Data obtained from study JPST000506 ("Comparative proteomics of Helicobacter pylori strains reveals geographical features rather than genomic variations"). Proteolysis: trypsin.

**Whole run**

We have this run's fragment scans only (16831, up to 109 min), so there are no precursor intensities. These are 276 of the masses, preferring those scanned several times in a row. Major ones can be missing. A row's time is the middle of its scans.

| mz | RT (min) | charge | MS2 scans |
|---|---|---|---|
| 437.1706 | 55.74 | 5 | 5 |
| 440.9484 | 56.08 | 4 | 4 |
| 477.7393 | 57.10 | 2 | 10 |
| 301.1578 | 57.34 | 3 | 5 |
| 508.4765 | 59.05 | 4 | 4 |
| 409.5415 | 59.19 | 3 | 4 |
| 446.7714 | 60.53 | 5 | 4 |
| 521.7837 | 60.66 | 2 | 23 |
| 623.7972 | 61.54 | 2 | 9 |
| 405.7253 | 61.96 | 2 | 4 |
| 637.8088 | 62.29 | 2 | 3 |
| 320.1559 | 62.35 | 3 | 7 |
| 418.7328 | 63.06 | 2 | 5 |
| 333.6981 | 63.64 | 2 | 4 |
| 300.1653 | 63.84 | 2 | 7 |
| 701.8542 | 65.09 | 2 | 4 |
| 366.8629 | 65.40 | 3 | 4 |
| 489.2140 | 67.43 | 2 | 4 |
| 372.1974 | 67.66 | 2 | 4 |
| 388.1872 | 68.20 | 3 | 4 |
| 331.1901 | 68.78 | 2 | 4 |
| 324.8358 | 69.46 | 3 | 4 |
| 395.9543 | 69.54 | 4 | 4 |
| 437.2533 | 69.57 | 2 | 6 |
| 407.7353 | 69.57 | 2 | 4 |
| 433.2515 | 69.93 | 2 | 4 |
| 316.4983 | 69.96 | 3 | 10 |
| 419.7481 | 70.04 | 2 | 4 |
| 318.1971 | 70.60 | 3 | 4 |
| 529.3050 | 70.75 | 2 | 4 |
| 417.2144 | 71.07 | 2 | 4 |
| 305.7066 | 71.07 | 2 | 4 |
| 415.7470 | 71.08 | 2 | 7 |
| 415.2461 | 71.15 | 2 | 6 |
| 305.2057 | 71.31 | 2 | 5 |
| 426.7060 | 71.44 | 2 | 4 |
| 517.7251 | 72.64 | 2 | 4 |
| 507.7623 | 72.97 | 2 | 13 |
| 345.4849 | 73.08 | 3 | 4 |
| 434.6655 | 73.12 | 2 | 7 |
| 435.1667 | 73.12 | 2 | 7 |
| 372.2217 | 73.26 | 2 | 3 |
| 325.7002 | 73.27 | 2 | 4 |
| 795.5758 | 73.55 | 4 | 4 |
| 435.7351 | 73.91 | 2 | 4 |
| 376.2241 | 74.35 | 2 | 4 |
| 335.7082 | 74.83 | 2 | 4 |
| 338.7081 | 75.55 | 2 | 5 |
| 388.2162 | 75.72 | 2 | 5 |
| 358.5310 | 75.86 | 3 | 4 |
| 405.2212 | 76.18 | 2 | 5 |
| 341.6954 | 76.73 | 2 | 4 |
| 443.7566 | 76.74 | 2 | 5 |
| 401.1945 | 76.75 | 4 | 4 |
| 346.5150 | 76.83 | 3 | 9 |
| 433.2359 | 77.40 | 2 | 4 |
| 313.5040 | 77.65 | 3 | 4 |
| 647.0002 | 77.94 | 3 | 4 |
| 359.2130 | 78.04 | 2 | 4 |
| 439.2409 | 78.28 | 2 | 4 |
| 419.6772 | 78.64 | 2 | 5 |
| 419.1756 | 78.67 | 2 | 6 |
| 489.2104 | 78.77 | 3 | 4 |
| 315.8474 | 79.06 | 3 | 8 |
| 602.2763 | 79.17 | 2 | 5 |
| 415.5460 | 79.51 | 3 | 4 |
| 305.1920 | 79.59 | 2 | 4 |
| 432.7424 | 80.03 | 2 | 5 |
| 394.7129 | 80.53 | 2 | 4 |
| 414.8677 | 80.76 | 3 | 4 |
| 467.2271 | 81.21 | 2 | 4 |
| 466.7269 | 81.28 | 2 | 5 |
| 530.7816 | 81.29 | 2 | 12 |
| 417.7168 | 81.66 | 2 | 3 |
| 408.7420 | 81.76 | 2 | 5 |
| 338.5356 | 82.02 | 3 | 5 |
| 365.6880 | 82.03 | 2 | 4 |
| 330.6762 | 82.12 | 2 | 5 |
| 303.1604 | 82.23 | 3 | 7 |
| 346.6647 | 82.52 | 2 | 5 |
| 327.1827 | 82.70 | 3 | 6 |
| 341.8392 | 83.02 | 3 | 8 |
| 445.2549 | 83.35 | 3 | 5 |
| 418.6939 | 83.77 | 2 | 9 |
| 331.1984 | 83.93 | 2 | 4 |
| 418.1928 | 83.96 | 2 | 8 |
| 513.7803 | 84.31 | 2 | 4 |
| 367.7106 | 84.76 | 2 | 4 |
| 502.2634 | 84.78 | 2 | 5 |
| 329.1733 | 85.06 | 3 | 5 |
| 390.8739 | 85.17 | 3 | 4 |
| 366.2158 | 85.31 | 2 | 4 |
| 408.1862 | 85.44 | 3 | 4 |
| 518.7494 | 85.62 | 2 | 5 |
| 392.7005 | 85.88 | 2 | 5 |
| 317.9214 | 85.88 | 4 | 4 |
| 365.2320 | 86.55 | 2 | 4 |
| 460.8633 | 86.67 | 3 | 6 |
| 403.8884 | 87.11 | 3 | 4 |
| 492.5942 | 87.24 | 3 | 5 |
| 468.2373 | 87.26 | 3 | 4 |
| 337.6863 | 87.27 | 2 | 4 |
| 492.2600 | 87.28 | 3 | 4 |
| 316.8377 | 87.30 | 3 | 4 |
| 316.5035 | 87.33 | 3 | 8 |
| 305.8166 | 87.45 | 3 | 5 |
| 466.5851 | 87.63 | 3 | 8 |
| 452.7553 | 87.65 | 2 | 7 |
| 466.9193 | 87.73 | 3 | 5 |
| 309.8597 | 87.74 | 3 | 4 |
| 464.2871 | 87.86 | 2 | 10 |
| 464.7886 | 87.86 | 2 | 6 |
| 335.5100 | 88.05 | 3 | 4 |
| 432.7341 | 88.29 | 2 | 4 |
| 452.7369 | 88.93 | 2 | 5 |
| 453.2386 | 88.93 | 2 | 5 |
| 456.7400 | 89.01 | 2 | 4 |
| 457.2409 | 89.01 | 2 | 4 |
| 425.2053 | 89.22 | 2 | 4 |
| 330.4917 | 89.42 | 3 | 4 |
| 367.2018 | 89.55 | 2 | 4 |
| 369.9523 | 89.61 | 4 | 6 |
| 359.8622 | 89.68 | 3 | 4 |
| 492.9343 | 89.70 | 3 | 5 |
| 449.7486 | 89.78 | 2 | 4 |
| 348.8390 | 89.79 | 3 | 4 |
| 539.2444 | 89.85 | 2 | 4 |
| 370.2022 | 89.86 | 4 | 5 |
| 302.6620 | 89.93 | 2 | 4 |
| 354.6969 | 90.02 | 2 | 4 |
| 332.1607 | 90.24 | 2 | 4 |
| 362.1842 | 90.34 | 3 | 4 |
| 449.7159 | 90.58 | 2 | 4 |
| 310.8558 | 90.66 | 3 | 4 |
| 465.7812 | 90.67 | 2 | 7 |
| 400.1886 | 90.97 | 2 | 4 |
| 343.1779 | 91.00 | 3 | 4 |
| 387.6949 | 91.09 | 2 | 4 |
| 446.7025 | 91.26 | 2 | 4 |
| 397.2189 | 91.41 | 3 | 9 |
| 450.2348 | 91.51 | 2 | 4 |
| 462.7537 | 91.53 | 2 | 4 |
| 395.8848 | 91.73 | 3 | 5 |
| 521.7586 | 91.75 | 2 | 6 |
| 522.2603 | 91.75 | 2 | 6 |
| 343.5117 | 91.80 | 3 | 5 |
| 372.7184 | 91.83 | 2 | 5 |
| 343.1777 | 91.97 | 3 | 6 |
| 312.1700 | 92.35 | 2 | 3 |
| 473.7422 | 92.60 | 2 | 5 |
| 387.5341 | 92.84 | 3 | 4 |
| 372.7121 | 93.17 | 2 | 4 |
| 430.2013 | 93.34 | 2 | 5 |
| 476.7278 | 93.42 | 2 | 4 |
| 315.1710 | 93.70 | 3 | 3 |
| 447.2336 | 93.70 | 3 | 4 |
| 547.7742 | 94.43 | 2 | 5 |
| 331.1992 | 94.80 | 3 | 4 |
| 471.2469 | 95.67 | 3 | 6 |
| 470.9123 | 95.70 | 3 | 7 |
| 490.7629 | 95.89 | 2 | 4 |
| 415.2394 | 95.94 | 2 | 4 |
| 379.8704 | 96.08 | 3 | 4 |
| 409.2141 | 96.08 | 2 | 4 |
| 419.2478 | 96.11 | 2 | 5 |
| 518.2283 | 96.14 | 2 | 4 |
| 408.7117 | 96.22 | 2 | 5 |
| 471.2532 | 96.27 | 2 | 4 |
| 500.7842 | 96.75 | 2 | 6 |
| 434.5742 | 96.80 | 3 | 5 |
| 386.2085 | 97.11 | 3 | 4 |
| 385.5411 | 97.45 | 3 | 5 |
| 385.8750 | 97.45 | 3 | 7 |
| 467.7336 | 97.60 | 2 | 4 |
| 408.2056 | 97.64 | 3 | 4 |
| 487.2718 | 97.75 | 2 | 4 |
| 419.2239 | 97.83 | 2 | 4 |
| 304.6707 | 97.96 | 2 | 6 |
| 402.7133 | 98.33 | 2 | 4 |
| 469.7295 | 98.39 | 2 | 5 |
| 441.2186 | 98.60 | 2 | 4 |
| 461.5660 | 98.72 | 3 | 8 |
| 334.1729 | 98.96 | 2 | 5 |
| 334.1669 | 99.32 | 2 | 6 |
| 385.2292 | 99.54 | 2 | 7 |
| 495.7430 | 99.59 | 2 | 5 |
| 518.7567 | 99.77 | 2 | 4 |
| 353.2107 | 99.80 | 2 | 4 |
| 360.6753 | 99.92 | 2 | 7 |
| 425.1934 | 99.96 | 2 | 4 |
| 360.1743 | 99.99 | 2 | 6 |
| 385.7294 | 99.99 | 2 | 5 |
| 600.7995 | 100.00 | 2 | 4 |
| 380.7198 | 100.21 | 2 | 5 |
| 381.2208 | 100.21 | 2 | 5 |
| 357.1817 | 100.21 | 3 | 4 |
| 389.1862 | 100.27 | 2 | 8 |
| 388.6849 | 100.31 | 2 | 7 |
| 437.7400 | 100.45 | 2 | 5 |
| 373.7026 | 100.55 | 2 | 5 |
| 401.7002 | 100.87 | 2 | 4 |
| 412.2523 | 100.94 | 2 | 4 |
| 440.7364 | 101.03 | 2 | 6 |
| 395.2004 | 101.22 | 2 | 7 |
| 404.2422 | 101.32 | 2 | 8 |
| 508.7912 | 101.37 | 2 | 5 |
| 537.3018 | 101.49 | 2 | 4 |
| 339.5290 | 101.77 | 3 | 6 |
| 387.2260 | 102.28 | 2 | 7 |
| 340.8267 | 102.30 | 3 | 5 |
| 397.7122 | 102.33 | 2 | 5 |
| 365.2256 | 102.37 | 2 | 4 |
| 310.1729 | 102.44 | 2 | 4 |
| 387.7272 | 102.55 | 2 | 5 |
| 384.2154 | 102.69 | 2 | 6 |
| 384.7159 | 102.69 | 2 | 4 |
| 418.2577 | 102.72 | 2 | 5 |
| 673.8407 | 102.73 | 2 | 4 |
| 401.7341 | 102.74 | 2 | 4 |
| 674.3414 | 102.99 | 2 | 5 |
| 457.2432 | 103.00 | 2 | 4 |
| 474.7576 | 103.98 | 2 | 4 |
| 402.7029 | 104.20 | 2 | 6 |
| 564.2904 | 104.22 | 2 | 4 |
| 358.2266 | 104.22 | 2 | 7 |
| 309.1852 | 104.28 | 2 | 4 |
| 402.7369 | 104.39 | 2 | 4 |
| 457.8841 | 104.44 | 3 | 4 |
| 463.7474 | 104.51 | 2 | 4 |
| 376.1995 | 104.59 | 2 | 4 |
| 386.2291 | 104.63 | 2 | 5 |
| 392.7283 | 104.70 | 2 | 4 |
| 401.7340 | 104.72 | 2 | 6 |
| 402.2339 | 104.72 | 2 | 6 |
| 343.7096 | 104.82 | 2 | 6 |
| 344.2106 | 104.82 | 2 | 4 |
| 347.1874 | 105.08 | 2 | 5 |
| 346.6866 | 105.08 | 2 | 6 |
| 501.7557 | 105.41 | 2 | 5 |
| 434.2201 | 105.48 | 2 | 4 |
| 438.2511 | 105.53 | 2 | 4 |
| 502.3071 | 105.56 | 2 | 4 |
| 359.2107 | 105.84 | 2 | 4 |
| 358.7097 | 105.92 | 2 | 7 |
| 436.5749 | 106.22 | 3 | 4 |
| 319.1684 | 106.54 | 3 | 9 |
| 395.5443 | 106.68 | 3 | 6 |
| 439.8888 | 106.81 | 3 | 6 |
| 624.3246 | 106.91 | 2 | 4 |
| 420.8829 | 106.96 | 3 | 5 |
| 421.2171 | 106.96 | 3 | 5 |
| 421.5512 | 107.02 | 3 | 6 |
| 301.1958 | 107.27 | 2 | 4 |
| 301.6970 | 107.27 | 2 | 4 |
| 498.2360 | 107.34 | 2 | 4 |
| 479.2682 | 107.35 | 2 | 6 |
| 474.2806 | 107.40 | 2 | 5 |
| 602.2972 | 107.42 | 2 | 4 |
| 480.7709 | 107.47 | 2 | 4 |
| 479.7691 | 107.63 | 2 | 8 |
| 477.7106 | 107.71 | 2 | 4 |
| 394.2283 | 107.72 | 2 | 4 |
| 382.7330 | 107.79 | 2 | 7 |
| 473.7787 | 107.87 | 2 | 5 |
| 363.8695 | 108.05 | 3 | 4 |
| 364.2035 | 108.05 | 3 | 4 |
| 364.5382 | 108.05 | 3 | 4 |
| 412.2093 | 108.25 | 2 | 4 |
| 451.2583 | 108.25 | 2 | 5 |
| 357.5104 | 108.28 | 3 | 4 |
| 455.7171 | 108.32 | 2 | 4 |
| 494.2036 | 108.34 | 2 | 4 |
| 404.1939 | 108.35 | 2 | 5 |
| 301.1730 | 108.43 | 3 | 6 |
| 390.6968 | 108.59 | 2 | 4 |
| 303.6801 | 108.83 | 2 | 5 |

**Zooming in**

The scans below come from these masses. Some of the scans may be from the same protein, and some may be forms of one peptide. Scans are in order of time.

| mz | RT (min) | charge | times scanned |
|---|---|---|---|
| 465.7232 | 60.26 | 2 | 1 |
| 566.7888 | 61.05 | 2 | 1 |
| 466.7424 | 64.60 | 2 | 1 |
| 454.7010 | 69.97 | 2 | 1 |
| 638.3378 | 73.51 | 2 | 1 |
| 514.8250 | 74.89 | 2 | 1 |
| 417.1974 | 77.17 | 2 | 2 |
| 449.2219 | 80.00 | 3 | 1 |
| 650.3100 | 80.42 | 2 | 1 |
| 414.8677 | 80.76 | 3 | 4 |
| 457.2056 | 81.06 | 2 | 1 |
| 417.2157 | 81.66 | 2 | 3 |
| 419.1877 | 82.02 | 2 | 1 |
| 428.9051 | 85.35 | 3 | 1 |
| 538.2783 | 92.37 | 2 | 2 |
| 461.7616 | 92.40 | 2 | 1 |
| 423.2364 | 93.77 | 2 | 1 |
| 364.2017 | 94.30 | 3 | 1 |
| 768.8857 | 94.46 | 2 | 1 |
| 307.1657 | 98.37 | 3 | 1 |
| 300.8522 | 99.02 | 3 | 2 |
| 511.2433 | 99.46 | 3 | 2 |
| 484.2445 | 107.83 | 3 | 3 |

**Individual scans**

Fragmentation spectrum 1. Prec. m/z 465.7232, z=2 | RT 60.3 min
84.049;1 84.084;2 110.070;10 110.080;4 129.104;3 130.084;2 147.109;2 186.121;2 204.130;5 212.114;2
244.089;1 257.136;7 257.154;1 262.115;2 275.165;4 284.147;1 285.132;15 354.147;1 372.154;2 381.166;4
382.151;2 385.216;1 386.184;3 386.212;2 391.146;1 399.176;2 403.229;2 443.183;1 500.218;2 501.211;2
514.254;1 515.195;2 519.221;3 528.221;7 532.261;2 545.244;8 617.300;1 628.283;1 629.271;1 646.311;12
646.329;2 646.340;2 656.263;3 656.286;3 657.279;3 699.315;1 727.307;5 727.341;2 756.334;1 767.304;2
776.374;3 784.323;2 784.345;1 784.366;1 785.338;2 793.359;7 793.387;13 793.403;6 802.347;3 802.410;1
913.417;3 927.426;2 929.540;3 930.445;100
Call: HFNEQAGK [confident]
From: a variant or close relative of Thiol peroxidase (tpx, O25151)
What each peak is: [(204.130, "y2"), (403.229, "y4"), (646.311, "y6"), (793.387, "y7"), (285.132, "b2"), (399.176, "b3"), (528.221, "b4"), (656.286, "b5"), (727.307, "b6"), (784.345, "b7"), (130.084, "y1-NH3"), (385.216, "y4-H2O"), (514.254, "y5-H2O"), (381.166, "b3-H2O"), (382.151, "b3-NH3"), (767.304, "b7-NH3"), (257.136, "a2"), (628.283, "a5"), (699.315, "a6"), (930.445, "p"), (519.221, "internal FNEQ"), (110.070, "imm H")]

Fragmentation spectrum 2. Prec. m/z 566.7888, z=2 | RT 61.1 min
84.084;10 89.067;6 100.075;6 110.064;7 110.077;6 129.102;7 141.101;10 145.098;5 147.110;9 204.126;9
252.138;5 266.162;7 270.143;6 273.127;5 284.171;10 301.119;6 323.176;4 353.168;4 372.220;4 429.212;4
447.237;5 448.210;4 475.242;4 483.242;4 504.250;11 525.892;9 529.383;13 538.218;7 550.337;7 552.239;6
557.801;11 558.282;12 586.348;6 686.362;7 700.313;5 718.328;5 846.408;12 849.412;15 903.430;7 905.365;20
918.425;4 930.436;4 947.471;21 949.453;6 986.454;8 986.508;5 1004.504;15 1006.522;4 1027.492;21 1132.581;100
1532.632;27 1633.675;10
Call: [Carbamidomethyl]-KTGGVGEYHK [possible]; else K[Carbamidomethyl]TGGVGEYHK [unlikely]
From: Hemolysin (B0X41_04830, A0AB36KBG7), if the peptide is right
What each peak is (first sequence): [(147.110, "y1"), (284.171, "y2"), (447.237, "y3"), (846.408, "y8"), (947.471, "y9"), (849.412, "b8"), (986.454, "b9"), (129.102, "y1-H2O"), (266.162, "y2-H2O"), (930.436, "y9-NH3"), (270.143, "b2-NH3"), (558.282, "p-NH3²⁺")]

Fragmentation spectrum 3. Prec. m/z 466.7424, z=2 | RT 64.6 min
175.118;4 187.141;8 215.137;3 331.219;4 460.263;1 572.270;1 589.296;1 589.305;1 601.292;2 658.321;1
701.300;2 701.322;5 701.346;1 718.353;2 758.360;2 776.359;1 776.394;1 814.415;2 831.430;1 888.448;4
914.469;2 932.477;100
Call: TLEEERR [confident]
From: Protein translocase subunit SecD (secD, O26074)
What each peak is: [(175.118, "y1"), (331.219, "y2"), (460.263, "y3"), (589.305, "y4"), (718.353, "y5"), (831.430, "y6"), (215.137, "b2"), (758.360, "b6"), (572.270, "y4-NH3"), (701.322, "y5-NH3"), (814.415, "y6-NH3"), (187.141, "a2"), (932.477, "p")]

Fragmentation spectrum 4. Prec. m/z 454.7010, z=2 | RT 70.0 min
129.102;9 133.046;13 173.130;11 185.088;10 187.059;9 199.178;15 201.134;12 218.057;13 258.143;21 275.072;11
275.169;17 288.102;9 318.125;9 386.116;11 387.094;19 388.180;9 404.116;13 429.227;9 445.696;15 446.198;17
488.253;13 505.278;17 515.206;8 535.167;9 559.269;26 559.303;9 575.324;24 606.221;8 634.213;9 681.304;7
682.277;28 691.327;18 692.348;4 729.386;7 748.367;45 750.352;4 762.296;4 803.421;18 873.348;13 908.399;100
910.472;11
Call: C[Carbamidomethyl]GGEMVQK [confident]
From: DNA topoisomerase 1 (topA, P55991)
What each peak is: [(275.169, "y2"), (505.278, "y4"), (748.367, "y7"), (218.057, "b2"), (404.116, "b4"), (535.167, "b5"), (762.296, "b7"), (129.102, "y1-H2O"), (258.143, "y2-NH3"), (488.253, "y4-NH3"), (386.116, "b4-H2O"), (445.696, "p-H2O²⁺")]

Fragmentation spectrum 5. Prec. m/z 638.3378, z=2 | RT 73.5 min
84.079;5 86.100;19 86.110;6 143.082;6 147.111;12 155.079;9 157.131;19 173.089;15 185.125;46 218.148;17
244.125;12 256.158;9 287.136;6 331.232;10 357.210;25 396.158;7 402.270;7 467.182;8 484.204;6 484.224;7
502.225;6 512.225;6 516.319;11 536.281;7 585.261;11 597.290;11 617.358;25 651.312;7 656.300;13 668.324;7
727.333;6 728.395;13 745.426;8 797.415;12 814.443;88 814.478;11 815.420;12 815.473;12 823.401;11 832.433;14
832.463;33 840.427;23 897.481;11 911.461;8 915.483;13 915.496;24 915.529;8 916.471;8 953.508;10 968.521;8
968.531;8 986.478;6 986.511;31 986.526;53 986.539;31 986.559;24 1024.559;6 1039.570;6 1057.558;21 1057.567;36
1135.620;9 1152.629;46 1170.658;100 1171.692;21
Call: IAQMSQTNALAK [confident]
From: a variant or close relative of Aconitate hydratase B (acnB, Q9ZL64)
What each peak is: [(147.111, "y1"), (218.148, "y2"), (331.232, "y3"), (402.270, "y4"), (516.319, "y5"), (617.358, "y6"), (745.426, "y7"), (832.463, "y8"), (185.125, "b2"), (728.395, "y7-NH3"), (814.443, "y8-H2O"), (815.420, "y8-NH3"), (157.131, "a2"), (287.136, "internal TNA"), (84.079, "imm K-NH3")]

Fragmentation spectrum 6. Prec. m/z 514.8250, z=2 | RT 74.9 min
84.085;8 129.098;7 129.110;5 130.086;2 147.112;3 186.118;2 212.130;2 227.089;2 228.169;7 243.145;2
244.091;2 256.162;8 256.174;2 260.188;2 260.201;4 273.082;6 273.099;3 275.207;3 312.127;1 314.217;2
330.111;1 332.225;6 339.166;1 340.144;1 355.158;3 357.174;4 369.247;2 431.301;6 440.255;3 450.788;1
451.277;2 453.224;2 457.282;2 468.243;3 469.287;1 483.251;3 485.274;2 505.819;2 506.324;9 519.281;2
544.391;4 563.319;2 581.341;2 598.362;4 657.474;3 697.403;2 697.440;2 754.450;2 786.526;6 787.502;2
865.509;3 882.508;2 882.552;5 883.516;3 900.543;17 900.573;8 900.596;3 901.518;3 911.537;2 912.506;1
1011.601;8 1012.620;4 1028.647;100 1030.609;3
Call: KNELIVGKK [confident]
From: tRNA-specific 2-thiouridylase MnmA (mnmA, Q9ZJQ0)
What each peak is: [(147.112, "y1"), (275.207, "y2"), (332.225, "y3"), (431.301, "y4"), (544.391, "y5"), (657.474, "y6"), (786.526, "y7"), (900.543, "y8"), (450.788, "y8²⁺"), (243.145, "b2"), (485.274, "b4"), (598.362, "b5"), (697.440, "b6"), (754.450, "b7"), (882.552, "b8"), (130.086, "y1-NH3"), (883.516, "y8-NH3"), (355.158, "b3-NH3"), (468.243, "b4-NH3"), (581.341, "b5-NH3"), (865.509, "b8-NH3"), (457.282, "a4"), (505.819, "p-H2O²⁺"), (506.324, "p-NH3²⁺"), (1028.647, "p")]

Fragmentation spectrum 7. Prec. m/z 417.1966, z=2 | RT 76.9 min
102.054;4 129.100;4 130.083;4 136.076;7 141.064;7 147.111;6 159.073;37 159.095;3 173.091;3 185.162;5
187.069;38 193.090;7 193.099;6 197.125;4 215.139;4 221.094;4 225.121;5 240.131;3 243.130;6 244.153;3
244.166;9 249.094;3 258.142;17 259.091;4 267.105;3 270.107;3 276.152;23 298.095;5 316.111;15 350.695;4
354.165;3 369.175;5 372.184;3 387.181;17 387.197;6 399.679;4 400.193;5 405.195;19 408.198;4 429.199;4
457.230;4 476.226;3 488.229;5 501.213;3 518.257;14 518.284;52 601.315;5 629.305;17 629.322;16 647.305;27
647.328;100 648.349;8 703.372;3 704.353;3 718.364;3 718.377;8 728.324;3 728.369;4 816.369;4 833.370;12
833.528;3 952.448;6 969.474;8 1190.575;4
Call: DAELEEK [confident]
From: a variant or close relative of Proline--tRNA ligase (proS, P56124)
What each peak is: [(147.111, "y1"), (276.152, "y2"), (405.195, "y3"), (518.284, "y4"), (647.328, "y5"), (718.364, "y6"), (187.069, "b2"), (316.111, "b3"), (429.199, "b4"), (129.100, "y1-H2O"), (258.142, "y2-H2O"), (387.181, "y3-H2O"), (629.322, "y5-H2O"), (159.073, "a2"), (408.198, "p-H2O²⁺"), (215.139, "internal EL-CO"), (225.121, "internal EL-H2O"), (243.130, "internal EL"), (259.091, "internal EE"), (501.213, "internal ELEE"), (102.054, "imm E")]

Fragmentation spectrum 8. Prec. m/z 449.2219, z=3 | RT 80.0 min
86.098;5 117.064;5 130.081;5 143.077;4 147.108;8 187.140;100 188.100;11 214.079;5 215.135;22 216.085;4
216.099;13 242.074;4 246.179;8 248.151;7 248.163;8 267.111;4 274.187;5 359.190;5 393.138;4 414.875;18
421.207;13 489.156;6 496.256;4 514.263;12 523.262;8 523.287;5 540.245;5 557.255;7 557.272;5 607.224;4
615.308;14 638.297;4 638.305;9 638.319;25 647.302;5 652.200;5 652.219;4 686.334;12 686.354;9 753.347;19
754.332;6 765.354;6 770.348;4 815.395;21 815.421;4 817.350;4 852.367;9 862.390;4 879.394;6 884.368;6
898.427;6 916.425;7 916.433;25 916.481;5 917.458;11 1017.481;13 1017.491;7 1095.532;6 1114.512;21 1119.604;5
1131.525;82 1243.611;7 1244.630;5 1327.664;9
Call: TINTTEATHETK [confident]
From: CagZeta protein (cagZeta, E0WJ53)
What each peak is: [(248.163, "y2"), (514.263, "y4"), (615.308, "y5"), (686.354, "y6"), (815.395, "y7"), (916.433, "y8"), (1017.481, "y9"), (1131.525, "y10"), (1244.630, "y11"), (215.135, "b2"), (359.190, "y3-H2O"), (496.256, "y4-H2O"), (898.427, "y8-H2O"), (1114.512, "y10-NH3"), (557.255, "y10-H2O²⁺"), (86.098, "imm L/I")]

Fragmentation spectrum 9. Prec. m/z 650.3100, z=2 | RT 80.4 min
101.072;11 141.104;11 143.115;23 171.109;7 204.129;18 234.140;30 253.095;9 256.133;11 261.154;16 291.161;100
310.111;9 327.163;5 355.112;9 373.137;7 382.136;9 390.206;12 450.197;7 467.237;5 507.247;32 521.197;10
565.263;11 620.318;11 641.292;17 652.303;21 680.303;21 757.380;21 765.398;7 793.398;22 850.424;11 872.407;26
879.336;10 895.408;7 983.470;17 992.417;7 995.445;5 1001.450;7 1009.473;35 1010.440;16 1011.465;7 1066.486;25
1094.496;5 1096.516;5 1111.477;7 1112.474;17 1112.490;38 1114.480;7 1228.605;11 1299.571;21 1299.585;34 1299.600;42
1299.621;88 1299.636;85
Call: AVQEDHITDSK[Carbamidomethyl] [possible]; else AVQEDHITD[Carbamidomethyl]SK [unlikely]
From: Hemolysin (B0X41_04830, A0AB36KBG7), if the peptide is right
What each peak is (first sequence): [(291.161, "y2"), (507.247, "y4"), (620.318, "y5"), (757.380, "y6"), (872.407, "y7"), (1001.450, "y8"), (565.263, "y9²⁺"), (1228.605, "y10"), (680.303, "b6"), (793.398, "b7"), (1009.473, "b9"), (1112.490, "y9-NH3"), (992.417, "b9-NH3"), (652.303, "a6"), (1299.621, "p"), (373.137, "internal QED"), (382.136, "internal EDH"), (101.072, "imm Q")]

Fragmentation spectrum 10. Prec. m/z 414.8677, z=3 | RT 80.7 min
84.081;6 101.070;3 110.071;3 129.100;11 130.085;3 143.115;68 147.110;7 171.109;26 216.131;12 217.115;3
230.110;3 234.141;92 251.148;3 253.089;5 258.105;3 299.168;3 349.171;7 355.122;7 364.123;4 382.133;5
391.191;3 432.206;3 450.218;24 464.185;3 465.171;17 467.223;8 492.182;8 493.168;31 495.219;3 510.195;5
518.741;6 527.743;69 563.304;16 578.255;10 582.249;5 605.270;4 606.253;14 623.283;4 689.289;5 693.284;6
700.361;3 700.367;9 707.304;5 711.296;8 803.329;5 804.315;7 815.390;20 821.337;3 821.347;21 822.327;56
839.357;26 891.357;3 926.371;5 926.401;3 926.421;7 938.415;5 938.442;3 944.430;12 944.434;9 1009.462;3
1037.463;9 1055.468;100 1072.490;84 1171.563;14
Call: AVQEDHITDSK [confident]
From: Hemolysin (B0X41_04830, A0AB36KBG7)
What each peak is: [(147.110, "y1"), (234.141, "y2"), (349.171, "y3"), (450.218, "y4"), (563.304, "y5"), (700.361, "y6"), (815.390, "y7"), (944.430, "y8"), (1072.490, "y9"), (1171.563, "y10"), (391.191, "y10³⁺"), (171.109, "b2"), (299.168, "b3"), (1009.462, "b9"), (129.100, "y1-H2O"), (130.085, "y1-NH3"), (216.131, "y2-H2O"), (217.115, "y2-NH3"), (432.206, "y4-H2O"), (926.421, "y8-H2O"), (1055.468, "y9-NH3"), (527.743, "y9-H2O²⁺"), (251.148, "internal HI"), (364.123, "internal EDH-H2O"), (382.133, "internal EDH"), (467.223, "internal DHIT"), (495.219, "internal EDHI"), (510.195, "internal QEDH"), (84.081, "imm K-NH3"), (101.070, "imm Q"), (110.071, "imm H")]

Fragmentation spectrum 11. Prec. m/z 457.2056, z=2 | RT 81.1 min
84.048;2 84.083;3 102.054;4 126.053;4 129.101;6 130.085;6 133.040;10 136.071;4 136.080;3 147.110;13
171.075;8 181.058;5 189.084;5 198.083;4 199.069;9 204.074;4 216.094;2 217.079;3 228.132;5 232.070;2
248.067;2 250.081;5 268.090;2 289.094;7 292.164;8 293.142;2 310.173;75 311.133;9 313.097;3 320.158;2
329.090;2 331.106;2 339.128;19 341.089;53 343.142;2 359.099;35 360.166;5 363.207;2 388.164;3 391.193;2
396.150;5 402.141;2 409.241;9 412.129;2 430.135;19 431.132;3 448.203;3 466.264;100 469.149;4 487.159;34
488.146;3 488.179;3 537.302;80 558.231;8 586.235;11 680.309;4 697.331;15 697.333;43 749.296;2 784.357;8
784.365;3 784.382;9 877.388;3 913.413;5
Call: ESC[Carbamidomethyl]AGVYK [confident]
From: Uncharacterized protein (AA973_04450, A0A1A9H8Z1)
What each peak is: [(147.110, "y1"), (310.173, "y2"), (409.241, "y3"), (466.264, "y4"), (537.302, "y5"), (697.333, "y6"), (784.365, "y7"), (217.079, "b2"), (129.101, "y1-H2O"), (130.085, "y1-NH3"), (292.164, "y2-H2O"), (293.142, "y2-NH3"), (680.309, "y6-NH3"), (199.069, "b2-H2O"), (359.099, "b3-H2O"), (430.135, "b4-H2O"), (487.159, "b5-H2O"), (586.235, "b6-H2O"), (749.296, "b7-H2O"), (102.054, "a1"), (189.084, "a2"), (448.203, "p-H2O²⁺"), (228.132, "internal AGV"), (248.067, "internal SC[Carbamidomethyl]"), (289.094, "internal C[Carbamidomethyl]AG"), (320.158, "internal GVY"), (388.164, "internal C[Carbamidomethyl]AGV"), (391.193, "internal AGVY")]

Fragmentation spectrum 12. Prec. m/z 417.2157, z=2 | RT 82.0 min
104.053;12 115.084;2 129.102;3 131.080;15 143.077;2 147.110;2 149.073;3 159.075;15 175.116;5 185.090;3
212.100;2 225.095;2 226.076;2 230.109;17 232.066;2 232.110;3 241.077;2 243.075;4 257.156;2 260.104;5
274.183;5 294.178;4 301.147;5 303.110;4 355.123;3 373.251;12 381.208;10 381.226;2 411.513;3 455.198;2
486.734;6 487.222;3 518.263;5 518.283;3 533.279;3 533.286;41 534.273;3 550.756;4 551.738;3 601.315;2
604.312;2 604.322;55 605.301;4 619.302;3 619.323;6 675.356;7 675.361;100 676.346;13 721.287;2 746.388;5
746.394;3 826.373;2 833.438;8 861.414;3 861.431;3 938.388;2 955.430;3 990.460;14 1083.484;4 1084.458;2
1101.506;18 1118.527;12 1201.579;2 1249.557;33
Call: SAAAC[Carbamidomethyl]VVR [confident]
From: Aconitate hydratase B (acnB, Q9ZL64)
What each peak is: [(175.116, "y1"), (274.183, "y2"), (373.251, "y3"), (533.286, "y4"), (604.322, "y5"), (675.361, "y6"), (746.394, "y7"), (159.075, "b2"), (230.109, "b3"), (301.147, "b4"), (257.156, "y2-NH3"), (212.100, "b3-H2O"), (131.080, "a2"), (232.110, "internal C[Carbamidomethyl]V-CO"), (260.104, "internal C[Carbamidomethyl]V"), (303.110, "internal AAC[Carbamidomethyl]")]

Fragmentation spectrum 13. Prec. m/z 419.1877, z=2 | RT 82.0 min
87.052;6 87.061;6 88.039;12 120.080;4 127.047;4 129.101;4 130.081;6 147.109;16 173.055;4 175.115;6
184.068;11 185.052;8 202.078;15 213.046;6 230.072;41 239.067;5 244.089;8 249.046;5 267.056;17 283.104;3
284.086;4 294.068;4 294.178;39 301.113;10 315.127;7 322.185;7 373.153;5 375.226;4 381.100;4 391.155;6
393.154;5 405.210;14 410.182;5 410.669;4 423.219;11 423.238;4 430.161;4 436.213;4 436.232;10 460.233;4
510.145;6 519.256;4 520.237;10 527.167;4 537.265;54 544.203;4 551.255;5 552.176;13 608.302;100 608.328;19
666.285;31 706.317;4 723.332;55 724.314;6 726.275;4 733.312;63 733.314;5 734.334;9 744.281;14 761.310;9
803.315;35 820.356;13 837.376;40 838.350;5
Call: NDANEFK [confident]
From: 50S ribosomal protein L22 (HK440_03265, A0AAE7DU84)
What each peak is: [(294.178, "y2"), (423.219, "y3"), (537.265, "y4"), (608.302, "y5"), (723.332, "y6"), (301.113, "b3"), (544.203, "b5"), (129.101, "y1-H2O"), (405.210, "y3-H2O"), (519.256, "y4-H2O"), (520.237, "y4-NH3"), (706.317, "y6-NH3"), (283.104, "b3-H2O"), (284.086, "b3-NH3"), (527.167, "b5-NH3"), (202.078, "a2"), (410.182, "p-H2O²⁺"), (837.376, "p"), (315.127, "internal ANE"), (88.039, "imm D"), (120.080, "imm F")]

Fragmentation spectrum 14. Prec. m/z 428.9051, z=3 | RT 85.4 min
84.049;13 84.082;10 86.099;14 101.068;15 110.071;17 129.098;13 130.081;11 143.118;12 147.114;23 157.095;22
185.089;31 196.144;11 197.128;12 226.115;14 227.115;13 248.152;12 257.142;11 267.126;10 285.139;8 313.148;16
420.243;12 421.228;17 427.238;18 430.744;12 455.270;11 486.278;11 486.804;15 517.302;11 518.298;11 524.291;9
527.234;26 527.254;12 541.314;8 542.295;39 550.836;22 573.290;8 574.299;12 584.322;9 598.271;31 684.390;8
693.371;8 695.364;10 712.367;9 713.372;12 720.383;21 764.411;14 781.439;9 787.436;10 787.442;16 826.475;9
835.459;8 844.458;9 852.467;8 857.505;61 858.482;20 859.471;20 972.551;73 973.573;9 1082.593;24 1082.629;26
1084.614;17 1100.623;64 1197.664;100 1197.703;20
Call: no reliable match

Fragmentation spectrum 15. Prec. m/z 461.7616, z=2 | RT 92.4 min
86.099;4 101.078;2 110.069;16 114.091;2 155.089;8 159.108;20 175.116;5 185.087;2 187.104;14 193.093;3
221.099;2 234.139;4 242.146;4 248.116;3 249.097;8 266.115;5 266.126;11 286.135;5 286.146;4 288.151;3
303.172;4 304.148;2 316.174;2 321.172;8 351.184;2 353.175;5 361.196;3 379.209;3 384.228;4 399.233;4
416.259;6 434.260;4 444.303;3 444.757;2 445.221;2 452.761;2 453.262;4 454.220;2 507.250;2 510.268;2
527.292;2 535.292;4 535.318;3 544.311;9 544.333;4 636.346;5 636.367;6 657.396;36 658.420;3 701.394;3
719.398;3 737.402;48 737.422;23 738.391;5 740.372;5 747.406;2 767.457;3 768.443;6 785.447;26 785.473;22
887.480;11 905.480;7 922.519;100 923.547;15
Call: HQLQLQR [confident]
From: Uncharacterized protein (C2R92_04120, A0A083YG95)
What each peak is: [(175.116, "y1"), (303.172, "y2"), (416.259, "y3"), (544.311, "y4"), (657.396, "y5"), (785.473, "y6"), (266.126, "b2"), (379.209, "b3"), (286.146, "y2-NH3"), (399.233, "y3-NH3"), (527.292, "y4-NH3"), (768.443, "y6-NH3"), (248.116, "b2-H2O"), (249.097, "b2-NH3"), (361.196, "b3-H2O"), (452.761, "p-H2O²⁺"), (86.099, "imm L/I"), (110.069, "imm H")]

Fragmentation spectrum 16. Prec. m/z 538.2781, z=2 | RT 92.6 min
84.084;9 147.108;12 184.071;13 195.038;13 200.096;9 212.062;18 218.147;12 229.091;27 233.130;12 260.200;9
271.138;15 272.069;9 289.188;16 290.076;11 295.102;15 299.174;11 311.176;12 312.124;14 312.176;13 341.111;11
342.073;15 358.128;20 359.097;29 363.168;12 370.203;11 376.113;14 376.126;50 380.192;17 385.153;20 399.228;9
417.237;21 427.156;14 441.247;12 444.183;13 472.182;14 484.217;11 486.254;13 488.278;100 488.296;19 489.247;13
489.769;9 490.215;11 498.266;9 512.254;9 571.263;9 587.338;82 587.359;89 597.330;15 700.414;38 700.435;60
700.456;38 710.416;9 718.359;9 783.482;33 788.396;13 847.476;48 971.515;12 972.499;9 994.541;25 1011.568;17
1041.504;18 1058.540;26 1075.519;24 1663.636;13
Call: NNM[Oxidation]IVAQAAK [confident]
From: Hemolysin (B0X41_04830, A0AB36KBG7)
What each peak is: [(218.147, "y2"), (289.188, "y3"), (488.278, "y5"), (587.359, "y6"), (700.435, "y7"), (847.476, "y8"), (229.091, "b2"), (376.126, "b3"), (359.097, "b3-NH3"), (472.182, "b4-NH3"), (571.263, "b5-NH3"), (271.138, "internal AQA")]

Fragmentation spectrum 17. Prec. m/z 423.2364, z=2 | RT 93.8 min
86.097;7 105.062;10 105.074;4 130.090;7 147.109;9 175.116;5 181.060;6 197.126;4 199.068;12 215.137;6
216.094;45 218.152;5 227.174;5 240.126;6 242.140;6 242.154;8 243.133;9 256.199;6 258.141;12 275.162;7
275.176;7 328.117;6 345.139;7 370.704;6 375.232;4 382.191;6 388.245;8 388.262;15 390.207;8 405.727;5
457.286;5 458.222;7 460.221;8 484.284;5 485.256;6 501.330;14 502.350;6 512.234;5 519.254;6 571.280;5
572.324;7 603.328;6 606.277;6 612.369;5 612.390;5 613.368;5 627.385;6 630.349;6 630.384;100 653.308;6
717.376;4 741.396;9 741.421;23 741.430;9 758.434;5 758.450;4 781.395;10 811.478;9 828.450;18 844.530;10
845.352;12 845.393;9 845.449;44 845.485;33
Call: SQEILQK [possible]; else SQELIQK [possible]
From: HAD-IA family hydrolase (HGK51_02910, A0ABD7CCS7)
What each peak is (first sequence): [(275.176, "y2"), (388.262, "y3"), (501.330, "y4"), (630.384, "y5"), (758.434, "y6"), (216.094, "b2"), (345.139, "b3"), (458.222, "b4"), (258.141, "y2-NH3"), (612.369, "y5-H2O"), (741.421, "y6-NH3"), (199.068, "b2-NH3"), (328.117, "b3-NH3"), (215.137, "internal EI-CO"), (227.174, "internal IL"), (243.133, "internal EI"), (86.097, "imm L/I")]

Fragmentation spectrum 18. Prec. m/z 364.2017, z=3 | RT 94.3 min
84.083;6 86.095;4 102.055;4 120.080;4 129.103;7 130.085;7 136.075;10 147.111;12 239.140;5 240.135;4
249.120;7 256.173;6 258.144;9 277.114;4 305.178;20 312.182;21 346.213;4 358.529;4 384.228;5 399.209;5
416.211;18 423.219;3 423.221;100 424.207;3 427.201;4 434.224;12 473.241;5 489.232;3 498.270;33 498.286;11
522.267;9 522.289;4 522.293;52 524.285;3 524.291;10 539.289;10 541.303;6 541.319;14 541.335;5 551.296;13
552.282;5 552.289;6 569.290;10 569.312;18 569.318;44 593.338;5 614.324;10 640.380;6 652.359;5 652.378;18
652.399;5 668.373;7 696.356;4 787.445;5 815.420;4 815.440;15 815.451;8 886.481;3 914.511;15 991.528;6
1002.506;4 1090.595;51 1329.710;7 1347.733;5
Call: VRQNAVFEK [confident]
From: DNA repair protein RecN (recN, O25943)
What each peak is: [(147.111, "y1"), (423.221, "y3"), (522.293, "y4"), (593.338, "y5"), (991.528, "y8"), (256.173, "b2"), (384.228, "b3"), (498.286, "b4"), (569.318, "b5"), (668.373, "b6"), (815.451, "b7"), (129.103, "y1-H2O"), (130.085, "y1-NH3"), (258.144, "y2-H2O"), (120.080, "b2-NH3²⁺"), (551.296, "b5-H2O"), (552.289, "b5-NH3"), (541.319, "a5"), (358.529, "p-NH3³⁺"), (1090.595, "p"), (399.209, "internal RQN"), (102.055, "imm E")]

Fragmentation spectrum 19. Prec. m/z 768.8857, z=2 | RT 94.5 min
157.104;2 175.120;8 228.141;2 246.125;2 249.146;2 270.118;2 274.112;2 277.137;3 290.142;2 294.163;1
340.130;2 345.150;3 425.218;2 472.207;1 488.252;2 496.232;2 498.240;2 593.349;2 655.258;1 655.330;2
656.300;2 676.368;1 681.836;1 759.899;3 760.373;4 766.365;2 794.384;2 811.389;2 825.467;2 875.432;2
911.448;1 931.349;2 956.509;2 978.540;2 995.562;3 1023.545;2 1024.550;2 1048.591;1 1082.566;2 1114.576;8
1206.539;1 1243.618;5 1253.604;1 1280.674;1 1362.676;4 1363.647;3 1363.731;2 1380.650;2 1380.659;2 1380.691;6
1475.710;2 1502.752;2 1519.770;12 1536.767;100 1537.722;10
Call: RHEGTMVVISHDR [confident]
From: Probable ATP-binding protein YbiT (B0X41_02660, A0AB36KGP9)
What each peak is: [(175.120, "y1"), (290.142, "y2"), (825.467, "y7"), (956.509, "y8"), (1114.576, "y10"), (1243.618, "y11"), (1380.659, "y12"), (294.163, "b2"), (811.389, "b7"), (1023.545, "b9"), (1362.676, "b12"), (681.836, "b12²⁺"), (496.232, "y4-H2O"), (1363.647, "y12-NH3"), (277.137, "b2-NH3"), (760.373, "p-NH3²⁺"), (1536.767, "p")]

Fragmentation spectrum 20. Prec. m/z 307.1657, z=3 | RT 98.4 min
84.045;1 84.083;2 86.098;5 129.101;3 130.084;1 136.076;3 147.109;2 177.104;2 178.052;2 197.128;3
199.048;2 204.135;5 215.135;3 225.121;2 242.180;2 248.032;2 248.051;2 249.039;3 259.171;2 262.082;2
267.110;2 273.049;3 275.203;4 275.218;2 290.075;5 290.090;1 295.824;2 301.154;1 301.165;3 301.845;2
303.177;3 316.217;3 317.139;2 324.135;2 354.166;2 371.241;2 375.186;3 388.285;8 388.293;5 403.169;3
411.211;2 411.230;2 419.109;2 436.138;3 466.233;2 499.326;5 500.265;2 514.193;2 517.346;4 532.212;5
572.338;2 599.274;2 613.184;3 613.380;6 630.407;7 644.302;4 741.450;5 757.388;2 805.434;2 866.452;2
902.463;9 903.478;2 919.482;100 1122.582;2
Call: C[Carbamidomethyl]EIEIKK [probable]
From: tRNA (guanine-N(7)-)-methyltransferase (trmB, A0ABD7CC46)
What each peak is: [(275.203, "y2"), (388.293, "y3"), (259.171, "y4²⁺"), (630.407, "y5"), (290.075, "b2"), (403.169, "b3"), (532.212, "b4"), (129.101, "y1-H2O"), (499.326, "y4-H2O"), (613.380, "y5-NH3"), (741.450, "y6-H2O"), (514.193, "b4-H2O"), (262.082, "a2"), (301.165, "p-H2O³⁺"), (84.045, "imm E-H2O"), (86.098, "imm L/I")]

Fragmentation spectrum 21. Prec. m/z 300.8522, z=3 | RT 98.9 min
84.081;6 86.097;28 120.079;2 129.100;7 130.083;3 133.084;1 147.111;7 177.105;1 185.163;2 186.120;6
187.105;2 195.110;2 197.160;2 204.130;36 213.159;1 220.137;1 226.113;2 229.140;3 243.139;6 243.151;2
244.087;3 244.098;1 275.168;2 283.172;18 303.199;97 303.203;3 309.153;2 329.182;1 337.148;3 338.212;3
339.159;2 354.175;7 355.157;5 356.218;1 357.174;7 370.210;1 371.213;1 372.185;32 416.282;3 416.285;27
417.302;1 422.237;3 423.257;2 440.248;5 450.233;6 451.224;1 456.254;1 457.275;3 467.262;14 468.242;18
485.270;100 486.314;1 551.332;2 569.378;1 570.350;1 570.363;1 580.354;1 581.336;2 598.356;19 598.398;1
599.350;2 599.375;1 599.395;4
Compared with scan 6, this peptide measures about 128.10 Da lighter. Shared peaks include that scan's b4, b5 and y1. Moved by the same mass: that scan's y4 to 303.203 (y3 here), y5 to 416.285 (y4 here).
Call: KNELIVGK [probable]
From: tRNA-specific 2-thiouridylase MnmA (mnmA, Q9ZJQ0)
What each peak is: [(147.111, "y1"), (303.203, "y3"), (416.285, "y4"), (372.185, "b3"), (485.270, "b4"), (243.139, "b4²⁺"), (598.356, "b5"), (129.100, "y1-H2O"), (187.105, "y2-NH3"), (354.175, "b3-H2O"), (355.157, "b3-NH3"), (467.262, "b4-H2O"), (468.242, "b4-NH3"), (457.275, "a4"), (570.363, "a5"), (185.163, "internal IV-CO"), (213.159, "internal IV"), (356.218, "internal ELI"), (357.174, "internal NEL"), (84.081, "imm K-NH3"), (86.097, "imm L/I")]

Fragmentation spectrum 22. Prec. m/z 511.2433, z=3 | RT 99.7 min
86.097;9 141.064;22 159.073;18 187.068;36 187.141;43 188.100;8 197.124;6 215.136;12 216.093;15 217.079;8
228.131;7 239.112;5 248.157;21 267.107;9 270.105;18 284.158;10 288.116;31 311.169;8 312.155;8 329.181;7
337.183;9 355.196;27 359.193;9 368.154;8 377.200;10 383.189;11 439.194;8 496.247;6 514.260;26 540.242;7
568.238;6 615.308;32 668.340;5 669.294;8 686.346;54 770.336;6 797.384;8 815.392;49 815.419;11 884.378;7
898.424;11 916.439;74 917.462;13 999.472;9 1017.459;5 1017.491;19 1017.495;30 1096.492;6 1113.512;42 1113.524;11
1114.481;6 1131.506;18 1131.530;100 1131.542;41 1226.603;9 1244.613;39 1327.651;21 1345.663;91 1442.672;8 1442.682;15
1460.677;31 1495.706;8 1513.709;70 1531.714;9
Against scan 8, this peptide measures about 186.06 Da heavier. Shared peaks include that scan's y4, y5, y6, y7, y8, y9, y10 and y11.
Call: ADTINTTEATHETK [confident]
From: CagZeta protein (cagZeta, E0WJ53)
What each peak is: [(248.157, "y2"), (377.200, "y3"), (514.260, "y4"), (615.308, "y5"), (686.346, "y6"), (815.392, "y7"), (916.439, "y8"), (1017.491, "y9"), (1131.530, "y10"), (1244.613, "y11"), (1345.663, "y12"), (1460.677, "y13"), (187.068, "b2"), (288.116, "b3"), (359.193, "y3-H2O"), (496.247, "y4-H2O"), (668.340, "y6-H2O"), (797.384, "y7-H2O"), (898.424, "y8-H2O"), (999.472, "y9-H2O"), (1113.512, "y10-H2O"), (1114.481, "y10-NH3"), (1226.603, "y11-H2O"), (1327.651, "y12-H2O"), (1442.672, "y13-H2O"), (270.105, "b3-H2O"), (383.189, "b4-H2O"), (159.073, "a2"), (1531.714, "p"), (239.112, "internal TH"), (267.107, "internal HE"), (311.169, "internal TIN-H2O"), (329.181, "internal TIN"), (368.154, "internal THE"), (439.194, "internal EATH"), (86.097, "imm L/I")]

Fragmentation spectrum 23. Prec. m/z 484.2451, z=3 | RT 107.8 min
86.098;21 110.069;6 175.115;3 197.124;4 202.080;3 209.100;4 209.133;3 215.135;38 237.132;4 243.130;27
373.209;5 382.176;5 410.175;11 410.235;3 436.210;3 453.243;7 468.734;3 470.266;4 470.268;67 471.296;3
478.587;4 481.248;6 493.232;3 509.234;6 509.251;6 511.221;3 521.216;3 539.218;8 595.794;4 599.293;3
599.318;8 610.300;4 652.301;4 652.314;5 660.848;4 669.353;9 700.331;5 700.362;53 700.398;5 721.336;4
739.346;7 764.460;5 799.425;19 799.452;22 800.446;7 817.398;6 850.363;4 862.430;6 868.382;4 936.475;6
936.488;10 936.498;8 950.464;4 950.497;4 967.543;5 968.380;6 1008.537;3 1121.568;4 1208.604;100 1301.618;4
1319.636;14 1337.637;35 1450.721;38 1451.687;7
Call: LESNAHVTEPPTR [confident]
From: a variant or close relative of DNA topoisomerase 1 (topA, P55991)
What each peak is: [(175.115, "y1"), (470.268, "y4"), (599.318, "y5"), (700.362, "y6"), (799.425, "y7"), (936.488, "y8"), (1121.568, "y10"), (1208.604, "y11"), (1337.637, "y12"), (243.130, "b2"), (652.301, "b6"), (453.243, "y4-NH3"), (595.794, "y11-H2O²⁺"), (1319.636, "y12-H2O"), (215.135, "a2"), (1450.721, "p"), (202.080, "internal SN"), (209.100, "internal AH"), (237.132, "internal HV"), (410.175, "internal SNAH"), (86.098, "imm L/I"), (110.069, "imm H")]

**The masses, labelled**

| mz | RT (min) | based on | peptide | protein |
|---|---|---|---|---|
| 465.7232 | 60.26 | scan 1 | HFNEQAGK | a variant or close relative of tpx |
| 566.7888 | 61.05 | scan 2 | [Carbamidomethyl]-KTGGVGEYHK (uncertain) | Hemolysin (A0AB36KBG7), if the peptide is right |
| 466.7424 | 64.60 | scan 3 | TLEEERR | secD |
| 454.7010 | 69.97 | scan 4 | C[Carbamidomethyl]GGEMVQK | topA |
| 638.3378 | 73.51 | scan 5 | IAQMSQTNALAK | a variant or close relative of acnB |
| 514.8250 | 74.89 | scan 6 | KNELIVGKK | mnmA |
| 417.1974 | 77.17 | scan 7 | DAELEEK | a variant or close relative of proS |
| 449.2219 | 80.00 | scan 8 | TINTTEATHETK | cagZeta |
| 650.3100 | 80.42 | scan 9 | AVQEDHITDSK[Carbamidomethyl] (only a guess) | Hemolysin (A0AB36KBG7), if the peptide is right |
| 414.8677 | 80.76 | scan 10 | AVQEDHITDSK | Hemolysin (A0AB36KBG7) |
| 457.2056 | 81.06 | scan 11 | ESC[Carbamidomethyl]AGVYK | Uncharacterized protein (A0A1A9H8Z1) |
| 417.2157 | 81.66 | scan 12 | SAAAC[Carbamidomethyl]VVR | acnB |
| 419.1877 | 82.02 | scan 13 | NDANEFK | 50S ribosomal protein L22 (A0AAE7DU84) |
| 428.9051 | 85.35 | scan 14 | no label | - |
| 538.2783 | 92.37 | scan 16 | NNM[Oxidation]IVAQAAK | Hemolysin (A0AB36KBG7) |
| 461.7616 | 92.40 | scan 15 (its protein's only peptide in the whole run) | HQLQLQR | Uncharacterized protein (A0A083YG95) (rests on one peptide) |
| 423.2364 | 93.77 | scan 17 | SQEILQK (I or L uncertain) | HAD-IA family hydrolase (A0ABD7CCS7) |
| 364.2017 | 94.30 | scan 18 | VRQNAVFEK | recN |
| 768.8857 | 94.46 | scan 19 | RHEGTMVVISHDR | Probable ATP-binding protein YbiT (A0AB36KGP9) |
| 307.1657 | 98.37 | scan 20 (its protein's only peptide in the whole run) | C[Carbamidomethyl]EIEIKK | trmB (rests on one peptide) |
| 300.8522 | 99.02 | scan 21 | KNELIVGK | mnmA |
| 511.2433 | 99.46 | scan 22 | ADTINTTEATHETK | cagZeta |
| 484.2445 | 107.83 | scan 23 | LESNAHVTEPPTR | a variant or close relative of topA |

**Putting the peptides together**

- Scans 4 and 23: 2 peptides of DNA topoisomerase 1 (topA, P55991) or of its close relatives.
- Scans 5 and 12: 2 peptides of Aconitate hydratase B (acnB, Q9ZL64) or of its close relatives.
- Scans 6 and 21: 2 peptides of tRNA-specific 2-thiouridylase MnmA (mnmA, Q9ZJQ0). These scans cover residues 256-264 of its 342 residues.
- Scans 8 and 22: 2 peptides of CagZeta protein (cagZeta, E0WJ53). These scans cover residues 2-15 of its 115 residues.
- Scans 10 and 16: 2 peptides of Hemolysin (B0X41_04830, A0AB36KBG7). These scans cover residues 287-296 and 381-391 of its 433 residues. Scans 2 and 9 may belong here too.